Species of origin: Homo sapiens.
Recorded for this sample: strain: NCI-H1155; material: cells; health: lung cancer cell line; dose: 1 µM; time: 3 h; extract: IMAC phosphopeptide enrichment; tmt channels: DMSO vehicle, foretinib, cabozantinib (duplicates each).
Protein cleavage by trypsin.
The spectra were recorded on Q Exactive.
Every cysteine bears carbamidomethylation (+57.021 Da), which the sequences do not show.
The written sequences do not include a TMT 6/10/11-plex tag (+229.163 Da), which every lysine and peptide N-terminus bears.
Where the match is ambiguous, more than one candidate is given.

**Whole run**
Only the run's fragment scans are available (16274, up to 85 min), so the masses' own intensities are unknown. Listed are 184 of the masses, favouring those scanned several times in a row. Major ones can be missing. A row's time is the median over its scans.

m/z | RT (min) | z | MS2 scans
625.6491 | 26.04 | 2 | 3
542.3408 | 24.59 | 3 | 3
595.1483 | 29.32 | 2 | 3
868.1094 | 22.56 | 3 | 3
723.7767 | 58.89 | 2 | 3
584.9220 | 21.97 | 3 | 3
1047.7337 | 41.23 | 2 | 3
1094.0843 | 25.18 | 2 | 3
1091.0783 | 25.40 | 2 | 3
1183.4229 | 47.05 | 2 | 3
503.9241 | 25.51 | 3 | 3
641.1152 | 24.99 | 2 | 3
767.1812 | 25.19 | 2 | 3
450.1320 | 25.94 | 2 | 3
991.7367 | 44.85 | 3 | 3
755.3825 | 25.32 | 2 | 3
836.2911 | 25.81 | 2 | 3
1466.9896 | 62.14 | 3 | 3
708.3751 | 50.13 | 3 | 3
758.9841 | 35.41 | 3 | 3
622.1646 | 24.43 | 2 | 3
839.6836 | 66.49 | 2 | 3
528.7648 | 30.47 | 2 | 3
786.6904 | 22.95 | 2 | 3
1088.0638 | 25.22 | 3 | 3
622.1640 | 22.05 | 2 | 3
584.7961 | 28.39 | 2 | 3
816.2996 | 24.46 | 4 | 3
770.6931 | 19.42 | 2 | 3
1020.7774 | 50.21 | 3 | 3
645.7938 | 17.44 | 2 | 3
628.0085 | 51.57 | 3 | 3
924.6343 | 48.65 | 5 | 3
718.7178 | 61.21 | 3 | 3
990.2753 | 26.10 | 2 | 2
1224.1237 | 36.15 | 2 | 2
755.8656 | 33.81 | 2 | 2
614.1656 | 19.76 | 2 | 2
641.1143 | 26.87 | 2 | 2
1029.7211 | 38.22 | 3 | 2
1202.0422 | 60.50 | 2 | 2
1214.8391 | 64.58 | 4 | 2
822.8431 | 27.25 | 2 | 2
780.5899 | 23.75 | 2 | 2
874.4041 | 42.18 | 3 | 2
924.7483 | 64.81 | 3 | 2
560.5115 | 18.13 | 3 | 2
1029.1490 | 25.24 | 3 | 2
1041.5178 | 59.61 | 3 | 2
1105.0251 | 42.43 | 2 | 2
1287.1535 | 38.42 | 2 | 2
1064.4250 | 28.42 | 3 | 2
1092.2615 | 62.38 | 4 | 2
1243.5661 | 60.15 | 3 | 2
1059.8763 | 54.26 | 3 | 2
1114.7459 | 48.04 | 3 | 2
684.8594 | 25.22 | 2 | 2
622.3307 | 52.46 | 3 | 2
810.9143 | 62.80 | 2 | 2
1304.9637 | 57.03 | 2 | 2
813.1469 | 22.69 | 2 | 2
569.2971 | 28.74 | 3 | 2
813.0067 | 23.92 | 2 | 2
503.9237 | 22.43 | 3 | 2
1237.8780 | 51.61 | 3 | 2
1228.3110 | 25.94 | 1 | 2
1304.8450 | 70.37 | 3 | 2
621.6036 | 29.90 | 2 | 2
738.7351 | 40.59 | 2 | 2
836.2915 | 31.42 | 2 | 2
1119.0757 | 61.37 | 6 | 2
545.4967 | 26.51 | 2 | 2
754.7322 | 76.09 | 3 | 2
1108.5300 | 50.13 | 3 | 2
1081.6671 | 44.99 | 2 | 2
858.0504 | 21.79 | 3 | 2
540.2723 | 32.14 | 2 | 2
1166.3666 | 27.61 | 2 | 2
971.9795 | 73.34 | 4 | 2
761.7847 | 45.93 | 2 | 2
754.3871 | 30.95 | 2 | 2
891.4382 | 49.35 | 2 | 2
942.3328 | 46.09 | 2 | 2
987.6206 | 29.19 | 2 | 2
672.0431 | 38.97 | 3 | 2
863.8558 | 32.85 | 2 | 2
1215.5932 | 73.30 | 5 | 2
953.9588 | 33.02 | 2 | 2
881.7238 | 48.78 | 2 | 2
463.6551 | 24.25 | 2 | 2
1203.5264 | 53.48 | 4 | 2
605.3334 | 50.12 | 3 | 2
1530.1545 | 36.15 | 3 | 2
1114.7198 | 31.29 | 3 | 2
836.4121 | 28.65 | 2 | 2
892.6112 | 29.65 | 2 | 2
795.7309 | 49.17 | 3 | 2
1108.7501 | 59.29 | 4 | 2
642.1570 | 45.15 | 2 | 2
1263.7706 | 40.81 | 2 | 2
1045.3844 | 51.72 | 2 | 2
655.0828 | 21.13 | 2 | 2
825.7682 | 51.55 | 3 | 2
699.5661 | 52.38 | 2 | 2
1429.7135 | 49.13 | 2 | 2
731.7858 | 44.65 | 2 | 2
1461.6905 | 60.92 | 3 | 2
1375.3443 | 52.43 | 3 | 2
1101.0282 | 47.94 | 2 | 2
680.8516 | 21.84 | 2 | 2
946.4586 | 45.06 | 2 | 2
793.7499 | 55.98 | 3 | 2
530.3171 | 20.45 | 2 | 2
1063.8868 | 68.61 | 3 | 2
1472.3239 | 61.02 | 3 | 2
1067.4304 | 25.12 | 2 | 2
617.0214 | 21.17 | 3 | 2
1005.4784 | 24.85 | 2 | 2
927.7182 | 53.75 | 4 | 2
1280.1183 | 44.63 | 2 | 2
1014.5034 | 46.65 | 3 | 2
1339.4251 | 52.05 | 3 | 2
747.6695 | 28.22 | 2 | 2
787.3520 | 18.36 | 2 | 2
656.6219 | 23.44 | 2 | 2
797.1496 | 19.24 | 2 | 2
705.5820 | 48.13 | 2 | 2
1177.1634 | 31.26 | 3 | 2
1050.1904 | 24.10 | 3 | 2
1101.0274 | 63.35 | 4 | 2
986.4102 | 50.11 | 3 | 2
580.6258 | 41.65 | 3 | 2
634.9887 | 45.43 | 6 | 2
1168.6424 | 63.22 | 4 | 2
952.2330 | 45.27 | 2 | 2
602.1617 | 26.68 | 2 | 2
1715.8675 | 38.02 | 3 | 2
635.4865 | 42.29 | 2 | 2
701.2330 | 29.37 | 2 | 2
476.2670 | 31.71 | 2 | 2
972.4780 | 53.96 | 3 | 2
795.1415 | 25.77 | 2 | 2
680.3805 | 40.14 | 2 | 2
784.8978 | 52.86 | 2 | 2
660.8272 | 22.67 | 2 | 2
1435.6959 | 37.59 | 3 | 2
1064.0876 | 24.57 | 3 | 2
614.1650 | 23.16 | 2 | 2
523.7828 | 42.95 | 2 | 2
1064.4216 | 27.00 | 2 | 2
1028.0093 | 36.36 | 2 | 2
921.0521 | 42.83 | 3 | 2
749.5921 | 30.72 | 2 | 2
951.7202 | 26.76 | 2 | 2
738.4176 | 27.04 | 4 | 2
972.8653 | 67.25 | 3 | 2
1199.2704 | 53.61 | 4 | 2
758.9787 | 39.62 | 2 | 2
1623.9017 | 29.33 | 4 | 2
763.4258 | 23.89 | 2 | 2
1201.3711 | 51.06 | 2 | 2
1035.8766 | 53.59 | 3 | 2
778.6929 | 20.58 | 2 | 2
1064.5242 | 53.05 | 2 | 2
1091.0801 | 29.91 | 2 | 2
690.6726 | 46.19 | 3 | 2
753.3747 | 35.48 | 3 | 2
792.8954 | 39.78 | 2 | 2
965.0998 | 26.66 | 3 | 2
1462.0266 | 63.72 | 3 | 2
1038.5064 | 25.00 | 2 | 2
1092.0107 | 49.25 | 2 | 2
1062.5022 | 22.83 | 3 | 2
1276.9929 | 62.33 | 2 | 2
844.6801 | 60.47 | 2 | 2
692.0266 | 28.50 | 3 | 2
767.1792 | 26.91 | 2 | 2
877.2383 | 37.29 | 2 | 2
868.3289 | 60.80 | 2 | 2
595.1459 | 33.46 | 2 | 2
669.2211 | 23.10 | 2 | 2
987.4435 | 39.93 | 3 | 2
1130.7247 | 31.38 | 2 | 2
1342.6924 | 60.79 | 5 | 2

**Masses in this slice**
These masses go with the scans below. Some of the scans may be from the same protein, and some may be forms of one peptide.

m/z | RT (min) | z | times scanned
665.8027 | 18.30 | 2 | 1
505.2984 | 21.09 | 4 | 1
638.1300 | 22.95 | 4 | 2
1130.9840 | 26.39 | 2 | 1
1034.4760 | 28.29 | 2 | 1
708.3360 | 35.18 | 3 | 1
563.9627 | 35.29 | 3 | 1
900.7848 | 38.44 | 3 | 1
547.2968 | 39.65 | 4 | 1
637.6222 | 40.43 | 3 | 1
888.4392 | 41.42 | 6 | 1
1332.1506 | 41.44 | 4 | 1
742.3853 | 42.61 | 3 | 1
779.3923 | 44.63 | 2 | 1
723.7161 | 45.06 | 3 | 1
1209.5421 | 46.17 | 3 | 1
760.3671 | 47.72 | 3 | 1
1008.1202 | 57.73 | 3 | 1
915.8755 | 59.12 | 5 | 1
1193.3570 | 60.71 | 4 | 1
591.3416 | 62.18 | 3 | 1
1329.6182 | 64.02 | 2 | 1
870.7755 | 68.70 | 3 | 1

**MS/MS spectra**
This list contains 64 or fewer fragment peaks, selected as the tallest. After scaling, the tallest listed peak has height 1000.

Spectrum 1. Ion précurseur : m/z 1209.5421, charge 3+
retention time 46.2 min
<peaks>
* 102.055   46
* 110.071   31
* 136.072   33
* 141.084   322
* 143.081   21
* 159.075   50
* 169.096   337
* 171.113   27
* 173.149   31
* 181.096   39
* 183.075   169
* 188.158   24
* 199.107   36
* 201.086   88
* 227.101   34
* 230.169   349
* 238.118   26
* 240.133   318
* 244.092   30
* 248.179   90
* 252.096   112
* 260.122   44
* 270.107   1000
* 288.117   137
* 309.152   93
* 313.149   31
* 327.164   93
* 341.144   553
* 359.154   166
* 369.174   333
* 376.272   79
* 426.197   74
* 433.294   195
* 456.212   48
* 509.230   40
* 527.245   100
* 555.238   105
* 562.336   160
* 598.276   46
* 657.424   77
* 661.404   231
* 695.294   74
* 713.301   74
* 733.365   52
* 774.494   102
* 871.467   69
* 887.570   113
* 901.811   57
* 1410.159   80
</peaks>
Proposed peptides: no peptide assigned

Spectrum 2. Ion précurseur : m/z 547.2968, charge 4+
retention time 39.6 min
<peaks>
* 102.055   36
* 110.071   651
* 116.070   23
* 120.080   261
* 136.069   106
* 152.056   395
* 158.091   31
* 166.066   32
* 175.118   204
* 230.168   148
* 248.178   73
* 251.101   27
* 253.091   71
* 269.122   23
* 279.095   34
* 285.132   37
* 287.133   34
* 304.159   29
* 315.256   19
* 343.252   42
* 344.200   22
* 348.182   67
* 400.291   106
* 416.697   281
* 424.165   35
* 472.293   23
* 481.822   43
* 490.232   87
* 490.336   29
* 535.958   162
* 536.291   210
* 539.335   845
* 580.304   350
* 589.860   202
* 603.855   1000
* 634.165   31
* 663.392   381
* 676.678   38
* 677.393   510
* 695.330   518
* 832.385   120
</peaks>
Proposed peptides:
1. LVKYDEFHDYLER at M+1 (99%)
Interpreted peaks: 175.118: y1 +R, 304.159: y2 +E, 580.304: y4 +YL, 695.330: y5 +D, 832.385: y6 +H, 416.697: y6 2+, 490.232: y7 2+ +F, 343.252: b1 +L, 400.291: b3 2+ +VK, 481.822: b4 2+ +Y, 539.335: b5 2+ +D, 603.855: b6 2+ +E, 677.393: b7 2+ +F, 535.958: b9 3+ +HD, 158.091: y1-NH3, 287.133: y2-NH3, 315.256: a1, 251.101: internal YD-CO, 253.091: internal HD, 279.095: internal YD, 285.132: internal FH, 102.055: immonium E, 110.071: immonium H, 120.080: immonium F, 230.168: whole tag, 536.291: b9 3+ M+1

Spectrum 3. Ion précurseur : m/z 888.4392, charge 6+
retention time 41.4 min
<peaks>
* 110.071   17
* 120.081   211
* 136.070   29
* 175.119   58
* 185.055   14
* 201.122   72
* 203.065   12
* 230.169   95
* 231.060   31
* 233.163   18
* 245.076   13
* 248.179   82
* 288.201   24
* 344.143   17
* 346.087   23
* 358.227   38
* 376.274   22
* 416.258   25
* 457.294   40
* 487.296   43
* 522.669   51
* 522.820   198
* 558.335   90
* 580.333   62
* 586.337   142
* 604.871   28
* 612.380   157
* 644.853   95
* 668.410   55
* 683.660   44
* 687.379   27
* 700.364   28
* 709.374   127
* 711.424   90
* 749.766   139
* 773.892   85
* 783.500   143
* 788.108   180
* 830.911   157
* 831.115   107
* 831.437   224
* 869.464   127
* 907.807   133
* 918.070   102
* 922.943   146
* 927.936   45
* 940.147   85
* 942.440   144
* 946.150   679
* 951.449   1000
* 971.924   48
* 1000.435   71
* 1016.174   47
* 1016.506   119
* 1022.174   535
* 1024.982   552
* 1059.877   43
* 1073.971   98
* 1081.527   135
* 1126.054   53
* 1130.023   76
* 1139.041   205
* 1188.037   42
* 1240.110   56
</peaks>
Proposed peptides:
1. QVEPPAKKPATPAEDDEDDDIDLFGS(+79.97)DNEEEDKEAAQLR at M+2 (99%)
Interpreted peaks: 175.119: y1 +R, 288.201: y2 +L, 416.258: y3 +Q, 487.296: y4 +A, 558.335: y5 +A, 687.379: y6 +E, 522.820: y7 2+ +K, 580.333: y8 2+ +D, 644.853: y9 2+ +E, 709.374: y10 2+ +E, 773.892: y11 2+ +E, 830.911: y12 2+ +N, 971.924: y14 2+ +S(+79.97)D, 1000.435: y15 2+ +G, 1073.971: y16 2+ +F, 1188.037: y18 2+ +DL, 358.227: b1 +Q, 457.294: b2 +V, 586.337: b3 +E, 604.871: b7 2+, 783.500: b8 2+ +K, 522.669: b8 3+, 918.070: b11 2+ +PAT, 612.380: b11 3+, 668.410: b13 3+ +PA, 711.424: b14 3+ +E, 749.766: b15 3+ +D, 788.108: b16 3+ +D, 831.115: b17 3+ +E, 869.464: b18 3+ +D, 907.807: b19 3+ +D, 946.150: b20 3+ +D, 1022.174: b22 3+ +ID, 1059.877: b23 3+ +L, 700.364: y10-H2O 2+, 922.943: y14-H3PO4 2+, 951.449: y15-H3PO4 2+, 1024.982: y16-H3PO4 2+, 1081.527: y17-H3PO4 2+, 1139.041: y18-H3PO4 2+, 203.065: internal DD-CO, 231.060: internal DD, 245.076: internal ED, 344.143: internal DDI, 346.087: internal DDD, 120.081: immonium F, 230.169: whole tag

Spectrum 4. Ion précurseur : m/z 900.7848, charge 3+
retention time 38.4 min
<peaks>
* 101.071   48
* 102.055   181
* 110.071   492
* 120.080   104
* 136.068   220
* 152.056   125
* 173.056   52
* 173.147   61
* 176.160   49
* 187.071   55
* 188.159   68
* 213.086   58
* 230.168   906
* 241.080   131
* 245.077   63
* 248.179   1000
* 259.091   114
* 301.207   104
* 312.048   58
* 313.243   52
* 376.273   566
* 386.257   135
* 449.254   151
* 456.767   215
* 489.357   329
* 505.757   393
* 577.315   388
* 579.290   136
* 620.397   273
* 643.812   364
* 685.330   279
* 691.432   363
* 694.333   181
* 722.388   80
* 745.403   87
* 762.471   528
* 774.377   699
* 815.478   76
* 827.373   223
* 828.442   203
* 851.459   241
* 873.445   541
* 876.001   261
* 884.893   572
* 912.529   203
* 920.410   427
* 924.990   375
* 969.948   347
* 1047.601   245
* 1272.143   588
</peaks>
Proposed peptides:
1. ATGEADVHFETHEDAVAAMLK (99%)
Interpreted peaks: 376.273: y1 +K, 489.357: y2 +L, 620.397: y3 +M, 691.432: y4 +A, 762.471: y5 +A, 1047.601: y8 +DAV, 301.207: b1 +A, 774.377: b6, 873.445: b7 +V, 505.757: b8 2+ +H, 579.290: b9 2+ +F, 643.812: b10 2+ +E, 694.333: b11 2+ +T, 884.893: b14 2+ +HED, 920.410: b15 2+ +A, 969.948: b16 2+ +V, 685.330: b11-H2O 2+, 187.071: internal GE, 245.077: internal ED, 102.055: immonium E, 110.071: immonium H, 120.080: immonium F, 230.168: whole tag

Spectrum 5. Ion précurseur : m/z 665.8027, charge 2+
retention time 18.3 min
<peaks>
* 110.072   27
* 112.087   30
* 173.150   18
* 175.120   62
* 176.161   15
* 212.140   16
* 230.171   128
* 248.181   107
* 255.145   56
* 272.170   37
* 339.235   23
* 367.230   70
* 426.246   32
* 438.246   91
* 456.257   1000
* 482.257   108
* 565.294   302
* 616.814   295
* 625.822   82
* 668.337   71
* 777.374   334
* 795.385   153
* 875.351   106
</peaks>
Proposed peptides:
1. HDT(+79.97)PDPSPR (99%)
Interpreted peaks: 175.120: y1 +R, 272.170: y2 +P, 456.257: y4 +PS, 668.337: y6 +PD, 367.230: b1 +H, 482.257: b2 +D, 875.351: b5 +T(+79.97)PD, 255.145: y2-NH3, 438.246: y4-H2O, 565.294: b3-H3PO4, 777.374: b5-H3PO4, 339.235: a1, 616.814: p-H3PO4 2+, 110.072: immonium H, 112.087: immonium R-NH3, 230.171: whole tag

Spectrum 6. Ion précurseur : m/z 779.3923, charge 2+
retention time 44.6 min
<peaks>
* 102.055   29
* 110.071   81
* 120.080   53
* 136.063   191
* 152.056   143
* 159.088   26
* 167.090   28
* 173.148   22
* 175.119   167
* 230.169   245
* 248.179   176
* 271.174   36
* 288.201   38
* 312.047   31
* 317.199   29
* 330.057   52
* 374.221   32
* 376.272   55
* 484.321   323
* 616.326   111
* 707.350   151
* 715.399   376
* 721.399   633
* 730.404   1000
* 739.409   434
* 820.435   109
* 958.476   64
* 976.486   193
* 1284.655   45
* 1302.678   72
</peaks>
Proposed peptides:
1. SGFGEISS(+79.97)PVIR (90%)
2. SGFGEIS(+79.97)SPVIR (10%)
The doubt is over which residue is modified.
Interpreted peaks under the best match: 175.119: y1 +R, 288.201: y2 +I, 484.321: y4 +PV, 317.199: b1 +S, 374.221: b2 +G, 707.350: b5 +FGE, 820.435: b6 +I, 271.174: y2-NH3, 976.486: b8-H3PO4, 730.404: p-H3PO4 2+, 102.055: immonium E, 120.080: immonium F, 230.169: whole tag

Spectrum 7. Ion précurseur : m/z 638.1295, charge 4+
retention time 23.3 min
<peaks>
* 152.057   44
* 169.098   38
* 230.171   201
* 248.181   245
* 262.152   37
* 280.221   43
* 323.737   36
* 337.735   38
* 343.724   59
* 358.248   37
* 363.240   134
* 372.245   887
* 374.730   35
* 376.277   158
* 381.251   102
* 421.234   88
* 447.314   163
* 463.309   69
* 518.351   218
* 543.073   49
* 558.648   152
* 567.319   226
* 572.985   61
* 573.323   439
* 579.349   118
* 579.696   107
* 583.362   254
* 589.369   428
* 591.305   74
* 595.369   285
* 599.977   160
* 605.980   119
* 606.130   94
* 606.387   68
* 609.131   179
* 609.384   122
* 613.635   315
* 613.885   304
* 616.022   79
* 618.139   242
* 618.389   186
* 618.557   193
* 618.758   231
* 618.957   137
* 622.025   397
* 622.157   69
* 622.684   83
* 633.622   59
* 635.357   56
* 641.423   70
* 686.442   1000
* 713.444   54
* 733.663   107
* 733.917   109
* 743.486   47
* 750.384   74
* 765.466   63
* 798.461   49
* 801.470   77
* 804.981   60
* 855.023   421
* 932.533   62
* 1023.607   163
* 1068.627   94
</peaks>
Proposed peptides:
1. KSS(+79.97)PSVKPAVDPAAAK (98%)
Interpreted peaks: 376.277: y1 +K, 447.314: y2 +A, 518.351: y3 +A, 686.442: y5 +PA, 343.724: y5 2+, 801.470: y6 +D, 1068.627: y9 +PAV, 713.444: y10 2+ +K, 855.023: y13 2+ +PSV, 337.735: b2 2+ +KS, 421.234: b3 2+ +S(+79.97), 932.533: b11 2+, 622.025: b11 3+, 743.486: b3-H3PO4, 372.245: b3-H3PO4 2+, 613.635: p-H3PO4 4+, 633.622: p-H2O 4+, 641.423: internal PSVK, 230.171: whole tag, 613.885: p-H3PO4 4+ M+1

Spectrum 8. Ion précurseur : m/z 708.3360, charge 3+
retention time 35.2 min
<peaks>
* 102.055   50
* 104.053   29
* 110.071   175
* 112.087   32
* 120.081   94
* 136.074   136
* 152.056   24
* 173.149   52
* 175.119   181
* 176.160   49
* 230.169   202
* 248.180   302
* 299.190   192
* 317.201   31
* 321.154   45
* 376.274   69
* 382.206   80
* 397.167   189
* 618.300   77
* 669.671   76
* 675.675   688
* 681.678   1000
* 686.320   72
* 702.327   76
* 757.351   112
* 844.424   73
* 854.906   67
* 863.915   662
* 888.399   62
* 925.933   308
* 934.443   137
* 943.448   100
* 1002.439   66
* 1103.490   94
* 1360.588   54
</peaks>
Proposed peptides:
1. S(+79.97)PLRQETNMANFSYR (99%)
Interpreted peaks: 175.119: y1 +R, 686.320: y5, 888.399: y7 +MA, 1002.439: y8 +N, 1103.490: y9 +T, 1360.588: y11 +QE, 863.915: y14 2+ +PLR, 397.167: b1 +S(+79.97), 382.206: b4 2+ +PLR, 618.300: b8 2+, 321.154: y2-NH3, 854.906: y14-H2O 2+, 844.424: b13-H3PO4 2+, 675.675: p-H3PO4 3+, 702.327: p-H2O 3+, 102.055: immonium E, 104.053: immonium M, 112.087: immonium R-NH3, 120.081: immonium F, 136.074: immonium Y, 230.169: whole tag

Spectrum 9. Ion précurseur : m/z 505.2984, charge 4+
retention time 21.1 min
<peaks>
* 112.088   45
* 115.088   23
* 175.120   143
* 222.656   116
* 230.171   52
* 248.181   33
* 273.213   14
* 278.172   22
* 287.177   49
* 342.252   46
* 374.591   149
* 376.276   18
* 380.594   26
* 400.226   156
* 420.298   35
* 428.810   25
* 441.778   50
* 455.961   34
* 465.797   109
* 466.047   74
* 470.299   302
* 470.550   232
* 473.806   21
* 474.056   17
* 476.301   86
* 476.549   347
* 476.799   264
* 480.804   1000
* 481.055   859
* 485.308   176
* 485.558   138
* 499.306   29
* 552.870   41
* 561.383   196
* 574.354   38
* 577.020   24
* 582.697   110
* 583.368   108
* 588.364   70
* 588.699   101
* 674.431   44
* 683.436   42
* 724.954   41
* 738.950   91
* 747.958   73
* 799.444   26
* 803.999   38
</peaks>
Proposed peptides:
1. KLRPVS(+79.97)PEEIRR (90%)
Interpreted peaks: 175.120: y1 +R, 222.656: y3 2+ +IR, 287.177: y4 2+ +E, 799.444: y6 +PE, 400.226: y6 2+, 428.810: b3 2+ +KLR, 278.172: y4-H2O 2+, 420.298: b3-NH3 2+, 561.383: b6-H3PO4 2+, 674.431: b8-H3PO4 2+, 738.950: b9-H3PO4 2+, 480.804: p-H3PO4 4+, 112.088: immonium R-NH3, 230.171: whole tag, 481.055: p-H3PO4 4+ M+1

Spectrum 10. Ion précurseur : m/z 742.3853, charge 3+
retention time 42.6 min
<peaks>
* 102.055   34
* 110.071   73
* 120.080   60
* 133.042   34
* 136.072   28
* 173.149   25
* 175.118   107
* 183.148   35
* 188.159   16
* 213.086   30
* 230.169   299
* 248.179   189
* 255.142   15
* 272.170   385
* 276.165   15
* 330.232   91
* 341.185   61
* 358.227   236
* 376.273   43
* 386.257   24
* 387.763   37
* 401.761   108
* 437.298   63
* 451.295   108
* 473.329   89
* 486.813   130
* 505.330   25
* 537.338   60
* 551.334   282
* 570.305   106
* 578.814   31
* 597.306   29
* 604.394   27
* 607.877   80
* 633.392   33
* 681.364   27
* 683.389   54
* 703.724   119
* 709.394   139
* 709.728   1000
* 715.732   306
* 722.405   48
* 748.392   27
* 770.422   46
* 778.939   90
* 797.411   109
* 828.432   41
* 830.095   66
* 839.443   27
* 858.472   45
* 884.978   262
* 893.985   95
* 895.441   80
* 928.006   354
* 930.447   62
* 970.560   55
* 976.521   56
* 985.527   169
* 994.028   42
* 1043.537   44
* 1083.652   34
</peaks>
Proposed peptides:
1. QPDISCILGTGGKS(+79.97)PR at M+1 (95%)
Interpreted peaks: 175.118: y1 +R, 272.170: y2 +P, 358.227: b1 +Q, 570.305: b3 +PD, 683.389: b4 +I, 770.422: b5 +S, 930.447: b6 +C, 1043.537: b7 +I, 255.142: y2-NH3, 970.560: y8-H3PO4, 778.939: y13-H3PO4 2+, 884.978: b13-NH3 2+, 928.006: b14-H3PO4 2+, 330.232: a1, 709.394: p-H3PO4 3+, 133.042: immonium C(cam), 230.169: whole tag, 709.728: p-H3PO4 3+ M+1

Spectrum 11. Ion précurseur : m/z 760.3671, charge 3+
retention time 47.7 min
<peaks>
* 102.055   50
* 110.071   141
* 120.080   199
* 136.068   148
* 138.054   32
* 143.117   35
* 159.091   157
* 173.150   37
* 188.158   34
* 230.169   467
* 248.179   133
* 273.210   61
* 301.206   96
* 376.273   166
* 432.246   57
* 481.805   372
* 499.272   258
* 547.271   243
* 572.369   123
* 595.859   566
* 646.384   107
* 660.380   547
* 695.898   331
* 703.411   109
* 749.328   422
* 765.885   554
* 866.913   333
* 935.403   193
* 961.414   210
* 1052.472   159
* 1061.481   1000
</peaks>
Proposed peptides:
1. AMDSDWFAENYMGRK (99%)
Interpreted peaks: 376.273: y1 +K, 499.272: y6 2+, 765.885: y10 2+, 866.913: y12 2+ +SD, 301.206: b1 +A, 432.246: b2 +M, 547.271: b3 +D, 749.328: b5 +SD, 935.403: b6 +W, 572.369: y3-NH3, 703.411: y4-NH3, 273.210: a1, 102.055: immonium E, 120.080: immonium F, 159.091: immonium W, 230.169: whole tag

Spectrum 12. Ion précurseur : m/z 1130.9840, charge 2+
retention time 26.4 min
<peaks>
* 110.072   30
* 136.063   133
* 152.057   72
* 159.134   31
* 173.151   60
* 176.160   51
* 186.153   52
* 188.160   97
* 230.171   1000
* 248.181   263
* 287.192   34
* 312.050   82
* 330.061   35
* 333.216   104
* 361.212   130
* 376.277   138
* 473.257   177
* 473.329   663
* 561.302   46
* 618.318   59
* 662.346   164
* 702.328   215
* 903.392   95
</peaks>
Proposed peptides:
1. GADNDGSGSES(+79.97)GYTT(+79.97)PK (20%)
2. GADNDGSGS(+79.97)ESGYTT(+79.97)PK (15%)
3. GADNDGS(+79.97)GSESGYTT(+79.97)PK (10%)
4. GADNDGSGSESGYT(+79.97)T(+79.97)PK (10%)
The doubt is over which residue is modified.
Interpreted peaks under the best match: 376.277: y1 +K, 473.329: y2 +P, 287.192: b1 +G, 473.257: b3 +AD, 702.328: b5 +ND, 230.171: whole tag

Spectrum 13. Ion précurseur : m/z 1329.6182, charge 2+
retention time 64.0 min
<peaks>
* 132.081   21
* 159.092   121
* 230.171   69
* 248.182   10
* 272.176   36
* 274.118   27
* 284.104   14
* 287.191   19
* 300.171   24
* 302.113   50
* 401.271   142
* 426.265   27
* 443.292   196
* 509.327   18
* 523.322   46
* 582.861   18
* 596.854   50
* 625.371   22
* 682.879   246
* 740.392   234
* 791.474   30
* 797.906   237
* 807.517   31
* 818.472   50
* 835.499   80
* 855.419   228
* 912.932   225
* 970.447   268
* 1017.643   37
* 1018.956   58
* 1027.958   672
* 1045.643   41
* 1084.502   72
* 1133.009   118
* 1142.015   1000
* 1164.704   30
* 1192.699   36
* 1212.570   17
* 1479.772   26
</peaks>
Proposed peptides:
1. GRPPPTPLFGDDDDDDDIDWLG at M+1 (99%)
Interpreted peaks: 287.191: b1 +G, 443.292: b2 +R, 835.499: b6, 1045.643: b8 +PL, 1192.699: b9 +F, 682.879: b11 2+ +GD, 1479.772: b12 +D, 740.392: b12 2+, 797.906: b13 2+ +D, 855.419: b14 2+ +D, 912.932: b15 2+ +D, 970.447: b16 2+ +D, 1027.958: b17 2+ +D, 1084.502: b18 2+ +I, 1142.015: b19 2+ +D, 426.265: b2-NH3, 523.322: b3-NH3, 818.472: b6-NH3, 1018.956: b17-H2O 2+, 1133.009: b19-H2O 2+, 1017.643: a8, 1164.704: a9, 272.176: internal WL-CO, 274.118: internal DW-CO, 300.171: internal WL, 302.113: internal DW, 159.092: immonium W, 230.171: whole tag

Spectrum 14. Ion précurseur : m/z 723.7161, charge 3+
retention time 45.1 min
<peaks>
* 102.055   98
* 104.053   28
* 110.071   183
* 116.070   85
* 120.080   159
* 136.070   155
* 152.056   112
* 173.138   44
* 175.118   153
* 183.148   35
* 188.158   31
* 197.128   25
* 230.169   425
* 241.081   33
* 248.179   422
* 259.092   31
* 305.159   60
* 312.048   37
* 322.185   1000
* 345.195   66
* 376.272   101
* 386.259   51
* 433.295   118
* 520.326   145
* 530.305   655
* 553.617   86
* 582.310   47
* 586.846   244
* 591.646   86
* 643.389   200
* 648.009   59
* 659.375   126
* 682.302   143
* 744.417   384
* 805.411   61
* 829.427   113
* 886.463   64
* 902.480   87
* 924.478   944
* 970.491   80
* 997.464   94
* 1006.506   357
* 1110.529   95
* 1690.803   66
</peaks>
Proposed peptides:
1. DLEKDIISDTSGDFR (99%)
Interpreted peaks: 175.118: y1 +R, 322.185: y2 +F, 1110.529: y10, 345.195: b1 +D, 530.305: b5 2+, 586.846: b6 2+ +I, 643.389: b7 2+ +I, 744.417: b9 2+ +SD, 924.478: b13 2+, 305.159: y2-NH3, 102.055: immonium E, 120.080: immonium F, 230.169: whole tag

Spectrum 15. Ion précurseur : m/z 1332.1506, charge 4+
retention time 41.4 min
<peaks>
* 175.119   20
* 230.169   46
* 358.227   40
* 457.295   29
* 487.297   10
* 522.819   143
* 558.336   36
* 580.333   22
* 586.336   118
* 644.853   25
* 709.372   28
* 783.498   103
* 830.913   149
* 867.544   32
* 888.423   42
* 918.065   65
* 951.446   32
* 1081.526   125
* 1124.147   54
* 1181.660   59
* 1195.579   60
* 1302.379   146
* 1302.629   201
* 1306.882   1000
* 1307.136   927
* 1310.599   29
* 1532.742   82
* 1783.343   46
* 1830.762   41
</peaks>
Proposed peptides:
1. QVEPPAKKPATPAEDDEDDDIDLFGS(+79.97)DNEEEDKEAAQLR at M+2 (99%)
Interpreted peaks: 175.119: y1 +R, 487.297: y4 +AQL, 558.336: y5 +A, 522.819: y7 2+ +KE, 580.333: y8 2+ +D, 644.853: y9 2+ +E, 709.372: y10 2+ +E, 830.913: y12 2+ +NE, 888.423: y13 2+ +D, 358.227: b1 +Q, 457.295: b2 +V, 586.336: b3 +E, 783.498: b8 2+, 867.544: b10 2+ +PA, 918.065: b11 2+ +T, 1124.147: b15 2+, 1181.660: b16 2+ +D, 951.446: y15-H3PO4 2+, 1081.526: y17-H3PO4 2+, 1195.579: y19-H3PO4 2+, 1310.599: y21-H3PO4 2+, 230.169: whole tag

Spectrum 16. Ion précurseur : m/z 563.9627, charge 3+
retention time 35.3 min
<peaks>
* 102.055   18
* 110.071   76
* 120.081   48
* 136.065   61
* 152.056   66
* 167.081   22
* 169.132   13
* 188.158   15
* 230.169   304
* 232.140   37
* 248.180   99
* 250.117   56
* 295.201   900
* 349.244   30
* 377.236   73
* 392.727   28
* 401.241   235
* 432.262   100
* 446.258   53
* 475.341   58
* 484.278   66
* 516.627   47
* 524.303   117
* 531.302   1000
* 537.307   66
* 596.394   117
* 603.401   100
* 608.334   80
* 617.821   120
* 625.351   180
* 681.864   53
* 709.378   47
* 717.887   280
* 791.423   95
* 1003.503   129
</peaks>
Proposed peptides:
1. FFTPS(+79.97)PDGRK (70%)
Interpreted peaks: 295.201: y3 2+ +GRK, 401.241: y5 2+ +PD, 377.236: b1 +F, 524.303: b2 +F, 625.351: b3 +T, 392.727: y5-NH3 2+, 484.278: y7-H3PO4 2+, 608.334: y9-H3PO4 2+, 791.423: b5-H3PO4, 1003.503: b7-H3PO4, 349.244: a1, 531.302: p-H3PO4 3+, 120.081: immonium F, 230.169: whole tag

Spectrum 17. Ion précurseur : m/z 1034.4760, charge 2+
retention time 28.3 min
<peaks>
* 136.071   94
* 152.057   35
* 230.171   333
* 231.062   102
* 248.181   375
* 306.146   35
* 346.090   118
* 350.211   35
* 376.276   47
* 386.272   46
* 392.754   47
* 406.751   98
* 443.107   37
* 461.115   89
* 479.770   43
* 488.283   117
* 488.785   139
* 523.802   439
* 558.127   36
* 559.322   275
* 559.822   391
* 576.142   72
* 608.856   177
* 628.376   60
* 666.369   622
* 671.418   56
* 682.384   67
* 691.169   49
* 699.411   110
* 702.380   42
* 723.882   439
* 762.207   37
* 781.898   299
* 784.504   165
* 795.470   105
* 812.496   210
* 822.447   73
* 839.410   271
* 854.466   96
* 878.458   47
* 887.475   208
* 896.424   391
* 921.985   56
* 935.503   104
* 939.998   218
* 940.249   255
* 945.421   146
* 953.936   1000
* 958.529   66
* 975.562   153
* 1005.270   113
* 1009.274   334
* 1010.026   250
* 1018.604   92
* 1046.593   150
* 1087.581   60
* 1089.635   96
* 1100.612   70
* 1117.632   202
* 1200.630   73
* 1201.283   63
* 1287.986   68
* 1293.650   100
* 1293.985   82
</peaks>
Proposed peptides:
1. RNQAIYAAVDDDDDDAA at M+1 (99%)
Interpreted peaks: 386.272: b1 +R, 628.376: b3 +NQ, 699.411: b4 +A, 812.496: b5 +I, 975.562: b6 +Y, 1046.593: b7 +A, 1117.632: b8 +A, 559.322: b8 2+, 608.856: b9 2+ +V, 666.369: b10 2+ +D, 723.882: b11 2+ +D, 896.424: b14 2+ +DDD, 953.936: b15 2+ +D, 682.384: b4-NH3, 795.470: b5-NH3, 958.529: b6-NH3, 1100.612: b8-NH3, 945.421: b15-NH3 2+, 671.418: a4, 784.504: a5, 1018.604: a7, 1089.635: a8, 231.062: internal DD, 306.146: internal YAA, 346.090: internal DDD, 461.115: internal DDDD, 230.171: whole tag, 559.822: b8 2+ M+1

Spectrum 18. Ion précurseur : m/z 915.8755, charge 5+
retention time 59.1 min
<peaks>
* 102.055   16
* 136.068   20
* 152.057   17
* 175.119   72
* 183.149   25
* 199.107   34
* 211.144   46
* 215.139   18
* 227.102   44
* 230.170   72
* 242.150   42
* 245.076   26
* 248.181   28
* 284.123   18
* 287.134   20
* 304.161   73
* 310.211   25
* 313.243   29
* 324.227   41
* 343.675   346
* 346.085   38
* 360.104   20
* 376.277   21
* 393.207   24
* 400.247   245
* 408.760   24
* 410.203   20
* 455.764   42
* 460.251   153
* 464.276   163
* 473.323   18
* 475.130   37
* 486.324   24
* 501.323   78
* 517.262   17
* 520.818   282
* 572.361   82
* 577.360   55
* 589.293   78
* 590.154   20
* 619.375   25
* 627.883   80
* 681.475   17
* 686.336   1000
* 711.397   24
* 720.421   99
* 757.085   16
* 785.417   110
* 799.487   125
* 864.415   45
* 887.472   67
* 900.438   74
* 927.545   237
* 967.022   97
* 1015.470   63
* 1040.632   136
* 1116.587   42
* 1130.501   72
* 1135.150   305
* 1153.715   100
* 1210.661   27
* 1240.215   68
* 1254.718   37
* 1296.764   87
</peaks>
Proposed peptides:
1. ELEARVIILSASEDDAATVYRAAAMLNM(+15.99)TGSGYVWLVGER at M+2 (30%)
2. ELEARVIILSASEDDAATVYRAAAM(+15.99)LNMTGSGYVWLVGER at M+2 (25%)
The doubt is over which residue is modified.
Interpreted peaks under the best match: 175.119: y1 +R, 304.161: y2 +E, 460.251: y4 +VG, 927.545: b6, 464.276: b6 2+, 1040.632: b7 +I, 520.818: b7 2+, 1153.715: b8 +I, 577.360: b8 2+, 287.134: y2-NH3, 455.764: b6-NH3 2+, 360.104: internal EDD, 102.055: immonium E, 230.170: whole tag

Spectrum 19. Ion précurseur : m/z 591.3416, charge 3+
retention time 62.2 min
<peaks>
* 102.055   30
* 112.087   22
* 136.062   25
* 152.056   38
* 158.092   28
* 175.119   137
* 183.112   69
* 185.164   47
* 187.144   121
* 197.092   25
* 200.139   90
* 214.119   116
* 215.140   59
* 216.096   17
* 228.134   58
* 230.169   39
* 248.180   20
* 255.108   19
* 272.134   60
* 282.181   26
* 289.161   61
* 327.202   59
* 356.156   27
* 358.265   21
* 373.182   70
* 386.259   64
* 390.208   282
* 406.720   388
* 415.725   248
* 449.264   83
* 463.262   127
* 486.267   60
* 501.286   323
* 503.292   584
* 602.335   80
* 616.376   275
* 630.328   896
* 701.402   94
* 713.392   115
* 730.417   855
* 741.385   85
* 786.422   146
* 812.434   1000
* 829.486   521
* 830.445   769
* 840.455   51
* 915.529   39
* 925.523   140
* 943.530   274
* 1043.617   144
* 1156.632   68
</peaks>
Proposed peptides:
1. GVDEVTIVNILTNR (99%)
Interpreted peaks: 175.119: y1 +R, 289.161: y2 +N, 390.208: y3 +T, 503.292: y4 +L, 616.376: y5 +I, 730.417: y6 +N, 829.486: y7 +V, 1043.617: y9 +TI, 386.259: b2 +GV, 501.286: b3 +D, 630.328: b4 +E, 830.445: b6 +VT, 943.530: b7 +I, 1156.632: b9 +VN, 158.092: y1-NH3, 272.134: y2-NH3, 373.182: y3-NH3, 486.267: y4-NH3, 713.392: y6-NH3, 812.434: b6-H2O, 925.523: b7-H2O, 358.265: a2, 602.335: a4, 915.529: a7, 187.144: internal TI-CO, 200.139: internal NI-CO, 214.119: internal VN, 215.140: internal TI, 216.096: internal TN, 228.134: internal NI, 327.202: internal IVN, 102.055: immonium E, 112.087: immonium R-NH3, 230.169: whole tag

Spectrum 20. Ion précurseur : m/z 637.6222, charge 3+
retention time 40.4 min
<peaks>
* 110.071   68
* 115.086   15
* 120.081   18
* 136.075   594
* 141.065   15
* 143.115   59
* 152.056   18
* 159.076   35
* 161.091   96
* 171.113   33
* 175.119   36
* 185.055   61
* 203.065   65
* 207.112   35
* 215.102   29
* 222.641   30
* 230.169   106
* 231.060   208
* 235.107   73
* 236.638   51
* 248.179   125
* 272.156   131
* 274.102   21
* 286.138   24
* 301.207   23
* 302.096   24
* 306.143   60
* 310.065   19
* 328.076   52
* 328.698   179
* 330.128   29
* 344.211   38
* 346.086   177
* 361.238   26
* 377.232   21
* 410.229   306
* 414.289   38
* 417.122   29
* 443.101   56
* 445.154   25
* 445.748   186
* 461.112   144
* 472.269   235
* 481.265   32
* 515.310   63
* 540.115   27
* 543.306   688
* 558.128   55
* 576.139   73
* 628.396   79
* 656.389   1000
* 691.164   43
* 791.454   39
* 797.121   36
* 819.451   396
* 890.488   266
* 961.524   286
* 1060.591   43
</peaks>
Proposed peptides:
1. NQAIYAAVDDDDDDAA (99%)
Interpreted peaks: 161.091: y2 +AA, 344.211: b1 +N, 472.269: b2 +Q, 543.306: b3 +A, 656.389: b4 +I, 819.451: b5 +Y, 890.488: b6 +A, 961.524: b7 +A, 1060.591: b8 +V, 515.310: a3, 628.396: a4, 791.454: a5, 171.113: internal AV, 203.065: internal DD-CO, 207.112: internal YA-CO, 215.102: internal VD, 231.060: internal DD, 235.107: internal YA, 286.138: internal AVD, 302.096: internal DDA, 306.143: internal YAA, 330.128: internal VDD, 346.086: internal DDD, 417.122: internal DDDA, 445.154: internal VDDD, 461.112: internal DDDD, 136.075: immonium Y, 230.169: whole tag

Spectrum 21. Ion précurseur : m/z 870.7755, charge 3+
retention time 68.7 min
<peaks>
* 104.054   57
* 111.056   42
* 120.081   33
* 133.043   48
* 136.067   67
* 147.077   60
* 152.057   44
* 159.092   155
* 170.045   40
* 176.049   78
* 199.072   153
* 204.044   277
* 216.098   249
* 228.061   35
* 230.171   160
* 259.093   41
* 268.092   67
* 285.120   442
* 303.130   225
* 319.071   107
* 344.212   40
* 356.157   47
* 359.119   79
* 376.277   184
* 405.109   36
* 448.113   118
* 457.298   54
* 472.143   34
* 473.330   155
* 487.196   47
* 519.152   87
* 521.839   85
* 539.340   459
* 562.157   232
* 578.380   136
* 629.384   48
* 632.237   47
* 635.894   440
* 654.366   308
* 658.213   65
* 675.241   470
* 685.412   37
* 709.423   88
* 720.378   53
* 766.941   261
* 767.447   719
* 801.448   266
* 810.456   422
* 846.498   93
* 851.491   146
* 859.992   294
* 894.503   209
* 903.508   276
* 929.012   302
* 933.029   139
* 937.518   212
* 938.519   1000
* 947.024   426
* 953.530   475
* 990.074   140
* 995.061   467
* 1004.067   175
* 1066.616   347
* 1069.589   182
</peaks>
Proposed peptides:
1. NIVEKIDFDSVSSIMASS(+79.97)Q at M+2 (85%)
2. NIVEKIDFDSVSSIMAS(+79.97)SQ at M+2 (10%)
The doubt is over which residue is modified.
Interpreted peaks under the best match: 147.077: y1 +Q, 472.143: y4 +ASS(+79.97), 344.212: b1 +N, 457.298: b2 +I, 685.412: b4 +VE, 521.839: b5 2+ +K, 578.380: b6 2+ +I, 635.894: b7 2+ +D, 709.423: b8 2+ +F, 766.941: b9 2+ +D, 810.456: b10 2+ +S, 859.992: b11 2+ +V, 903.508: b12 2+ +S, 947.024: b13 2+ +S, 216.098: y2-H3PO4, 303.130: y3-H3PO4, 539.340: b3-NH3, 801.448: b10-H2O 2+, 894.503: b12-H2O 2+, 938.519: b13-NH3 2+, 995.061: b14-NH3 2+, 104.054: immonium M, 120.081: immonium F, 230.171: whole tag, 767.447: b9 2+ M+1

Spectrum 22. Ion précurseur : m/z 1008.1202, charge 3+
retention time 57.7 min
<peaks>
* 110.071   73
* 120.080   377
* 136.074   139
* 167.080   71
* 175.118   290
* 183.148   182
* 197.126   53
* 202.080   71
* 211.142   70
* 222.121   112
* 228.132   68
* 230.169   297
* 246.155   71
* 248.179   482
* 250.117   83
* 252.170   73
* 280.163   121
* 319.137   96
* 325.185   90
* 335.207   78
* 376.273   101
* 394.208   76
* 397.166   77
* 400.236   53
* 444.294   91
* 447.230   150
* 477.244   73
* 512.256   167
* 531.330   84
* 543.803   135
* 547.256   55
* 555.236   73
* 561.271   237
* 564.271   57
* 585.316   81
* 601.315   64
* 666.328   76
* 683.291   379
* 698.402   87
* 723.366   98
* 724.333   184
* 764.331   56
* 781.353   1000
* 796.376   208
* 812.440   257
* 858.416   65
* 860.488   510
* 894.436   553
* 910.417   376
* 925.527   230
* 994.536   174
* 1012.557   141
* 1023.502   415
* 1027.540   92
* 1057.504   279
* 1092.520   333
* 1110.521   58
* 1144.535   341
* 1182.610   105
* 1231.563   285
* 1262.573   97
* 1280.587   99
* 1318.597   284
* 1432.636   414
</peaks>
Proposed peptides:
1. S(+79.97)TGQLNLSTS(+79.97)PINSSSYLGYNSNAR at M+2 (85%)
2. ST(+79.97)GQLNLSTS(+79.97)PINSSSYLGYNSNAR at M+2 (10%)
The doubt is over which residue is modified.
Interpreted peaks under the best match: 175.118: y1 +R, 246.155: y2 +A, 447.230: y4 +SN, 561.271: y5 +N, 724.333: y6 +Y, 781.353: y7 +G, 894.436: y8 +L, 1057.504: y9 +Y, 1144.535: y10 +S, 1231.563: y11 +S, 1318.597: y12 +S, 1432.636: y13 +N, 397.166: b1 +S(+79.97), 555.236: b3 +TG, 683.291: b4 +Q, 796.376: b5 +L, 910.417: b6 +N, 1023.502: b7 +L, 1110.521: b8 +S, 764.331: y7-NH3, 400.236: b2-H3PO4, 585.316: b4-H3PO4, 698.402: b5-H3PO4, 812.440: b6-H3PO4, 925.527: b7-H3PO4, 1012.557: b8-H3PO4, 1092.520: b8-H2O, 1280.587: b10-H3PO4, 183.148: internal PI-CO, 202.080: internal NS, 211.142: internal PI, 228.132: internal LN, 325.185: internal PIN, 136.074: immonium Y, 230.169: whole tag

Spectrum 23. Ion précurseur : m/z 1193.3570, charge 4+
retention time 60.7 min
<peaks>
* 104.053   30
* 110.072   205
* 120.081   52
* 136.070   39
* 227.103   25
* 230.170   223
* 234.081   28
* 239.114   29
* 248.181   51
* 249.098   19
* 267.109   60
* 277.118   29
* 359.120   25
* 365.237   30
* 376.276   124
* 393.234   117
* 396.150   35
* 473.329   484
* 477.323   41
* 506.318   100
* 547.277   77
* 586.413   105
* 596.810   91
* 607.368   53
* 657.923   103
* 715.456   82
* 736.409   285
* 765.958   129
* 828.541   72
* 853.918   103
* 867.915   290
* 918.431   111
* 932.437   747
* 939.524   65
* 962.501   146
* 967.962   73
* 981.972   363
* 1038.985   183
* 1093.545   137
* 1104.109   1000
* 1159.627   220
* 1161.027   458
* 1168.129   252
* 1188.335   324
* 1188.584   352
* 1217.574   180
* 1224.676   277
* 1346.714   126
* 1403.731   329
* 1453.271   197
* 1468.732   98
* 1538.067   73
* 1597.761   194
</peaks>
Proposed peptides:
1. YITEPEMVFEEHEVNEDIQPMTAFESEKEIELPK at M+2 (99%)
Interpreted peaks: 376.276: y1 +K, 473.329: y2 +P, 586.413: y3 +L, 715.456: y4 +E, 828.541: y5 +I, 657.923: y7 2+ +KE, 765.958: y9 2+ +SE, 1104.109: y15 2+, 1168.129: y16 2+ +Q, 1224.676: y17 2+ +I, 1346.714: y19 2+ +ED, 1403.731: y20 2+ +N, 1453.271: y21 2+ +V, 393.234: b1 +Y, 506.318: b2 +I, 607.368: b3 +T, 736.409: b4 +E, 962.501: b6 +PE, 1093.545: b7 +M, 1468.732: b10 +VFE, 1597.761: b11 +E, 867.915: b12 2+ +H, 932.437: b13 2+ +E, 981.972: b14 2+ +V, 1038.985: b15 2+ +N, 1161.027: b17 2+ +ED, 1217.574: b18 2+ +I, 1159.627: y16-NH3 2+, 365.237: a1, 227.103: internal EP, 239.114: internal EH-CO, 249.098: internal EH-H2O, 267.109: internal EH, 277.118: internal FE, 359.120: internal NED, 396.150: internal EEH, 104.053: immonium M, 110.072: immonium H, 120.081: immonium F, 230.170: whole tag

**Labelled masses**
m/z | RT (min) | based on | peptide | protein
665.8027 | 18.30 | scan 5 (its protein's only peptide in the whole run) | HDT(+79.97)PDPSPR | BUD13 (rests on one peptide)
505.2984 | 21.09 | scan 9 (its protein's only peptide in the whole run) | KLRPVS(+79.97)PEEIRR | SPIRE1 (rests on one peptide)
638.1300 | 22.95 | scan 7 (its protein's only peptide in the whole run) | KSS(+79.97)PSVKPAVDPAAAK | CIAPIN1 (rests on one peptide)
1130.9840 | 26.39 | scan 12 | GADNDGSGSES(+79.97)GYTT(+79.97)PK (only a guess) | NUFIP2, if the peptide is right
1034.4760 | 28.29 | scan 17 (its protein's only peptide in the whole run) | RNQAIYAAVDDDDDDAA at M+1 | DBR1 (rests on one peptide)
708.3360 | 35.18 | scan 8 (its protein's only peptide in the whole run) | S(+79.97)PLRQETNMANFSYR | RAPH1 (rests on one peptide)
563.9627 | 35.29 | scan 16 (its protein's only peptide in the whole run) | FFTPS(+79.97)PDGRK (uncertain) | KAT6A, if the peptide is right (rests on one peptide)
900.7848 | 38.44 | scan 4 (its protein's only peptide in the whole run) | ATGEADVHFETHEDAVAAMLK | GRSF1 (rests on one peptide)
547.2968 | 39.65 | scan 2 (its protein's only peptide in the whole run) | LVKYDEFHDYLER at M+1 | USP47 (rests on one peptide)
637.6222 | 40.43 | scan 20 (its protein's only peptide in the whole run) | NQAIYAAVDDDDDDAA | DBR1 (rests on one peptide)
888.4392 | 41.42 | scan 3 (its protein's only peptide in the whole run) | QVEPPAKKPATPAEDDEDDDIDLFGS(+79.97)DNEEEDKEAAQLR at M+2 | EEF1D (or a close relative) (rests on one peptide)
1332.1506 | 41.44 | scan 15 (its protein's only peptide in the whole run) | QVEPPAKKPATPAEDDEDDDIDLFGS(+79.97)DNEEEDKEAAQLR at M+2 | EEF1D (or a close relative) (rests on one peptide)
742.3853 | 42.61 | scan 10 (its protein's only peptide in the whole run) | QPDISCILGTGGKS(+79.97)PR at M+1 | NUP107 (rests on one peptide)
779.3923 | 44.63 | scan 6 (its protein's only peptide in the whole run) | SGFGEISS(+79.97)PVIR (site uncertain) | NUP107 (rests on one peptide)
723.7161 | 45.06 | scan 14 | DLEKDIISDTSGDFR | ANXA2 (or a close relative)
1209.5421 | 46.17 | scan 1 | unknown | -
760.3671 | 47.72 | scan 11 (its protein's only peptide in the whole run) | AMDSDWFAENYMGRK | HADHB (rests on one peptide)
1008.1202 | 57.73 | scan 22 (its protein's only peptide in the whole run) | S(+79.97)TGQLNLSTS(+79.97)PINSSSYLGYNSNAR at M+2 (site uncertain) | FRYL (rests on one peptide)
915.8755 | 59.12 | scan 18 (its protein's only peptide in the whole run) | ELEARVIILSASEDDAATVYRAAAMLNM(+15.99)TGSGYVWLVGER at M+2 (only a guess) | GRIN1, if the peptide is right (rests on one peptide)
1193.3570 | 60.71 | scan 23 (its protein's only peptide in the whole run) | YITEPEMVFEEHEVNEDIQPMTAFESEKEIELPK at M+2 | GRSF1 (rests on one peptide)
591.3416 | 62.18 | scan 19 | GVDEVTIVNILTNR | ANXA2
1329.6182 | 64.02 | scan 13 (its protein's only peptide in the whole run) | GRPPPTPLFGDDDDDDDIDWLG at M+1 | FKBP15 (rests on one peptide)
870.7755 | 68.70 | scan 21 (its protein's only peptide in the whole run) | NIVEKIDFDSVSSIMASS(+79.97)Q at M+2 (site uncertain) | EIF3K (rests on one peptide)

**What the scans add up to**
- Scans 4 and 23: 2 peptides of G-rich sequence factor 1 (GRSF1, Q12849). These scans cover residues 349-382 and 439-459 of its 480 residues.
- Scans 6 and 10: 2 peptides of Nuclear pore complex protein Nup107 (NUP107, P57740). These scans cover residues 4-15 and 73-88 of its 925 residues.
- Scans 14 and 19: 2 peptides of Annexin A2 (ANXA2, P07355). These scans cover residues 50-63 and 154-168 of its 339 residues. 1 of the peptides could also come from a close relative.
- Scans 17 and 20: 2 peptides of Lariat debranching enzyme (DBR1, Q9UK59). These scans cover residues 528-544 of its 544 residues.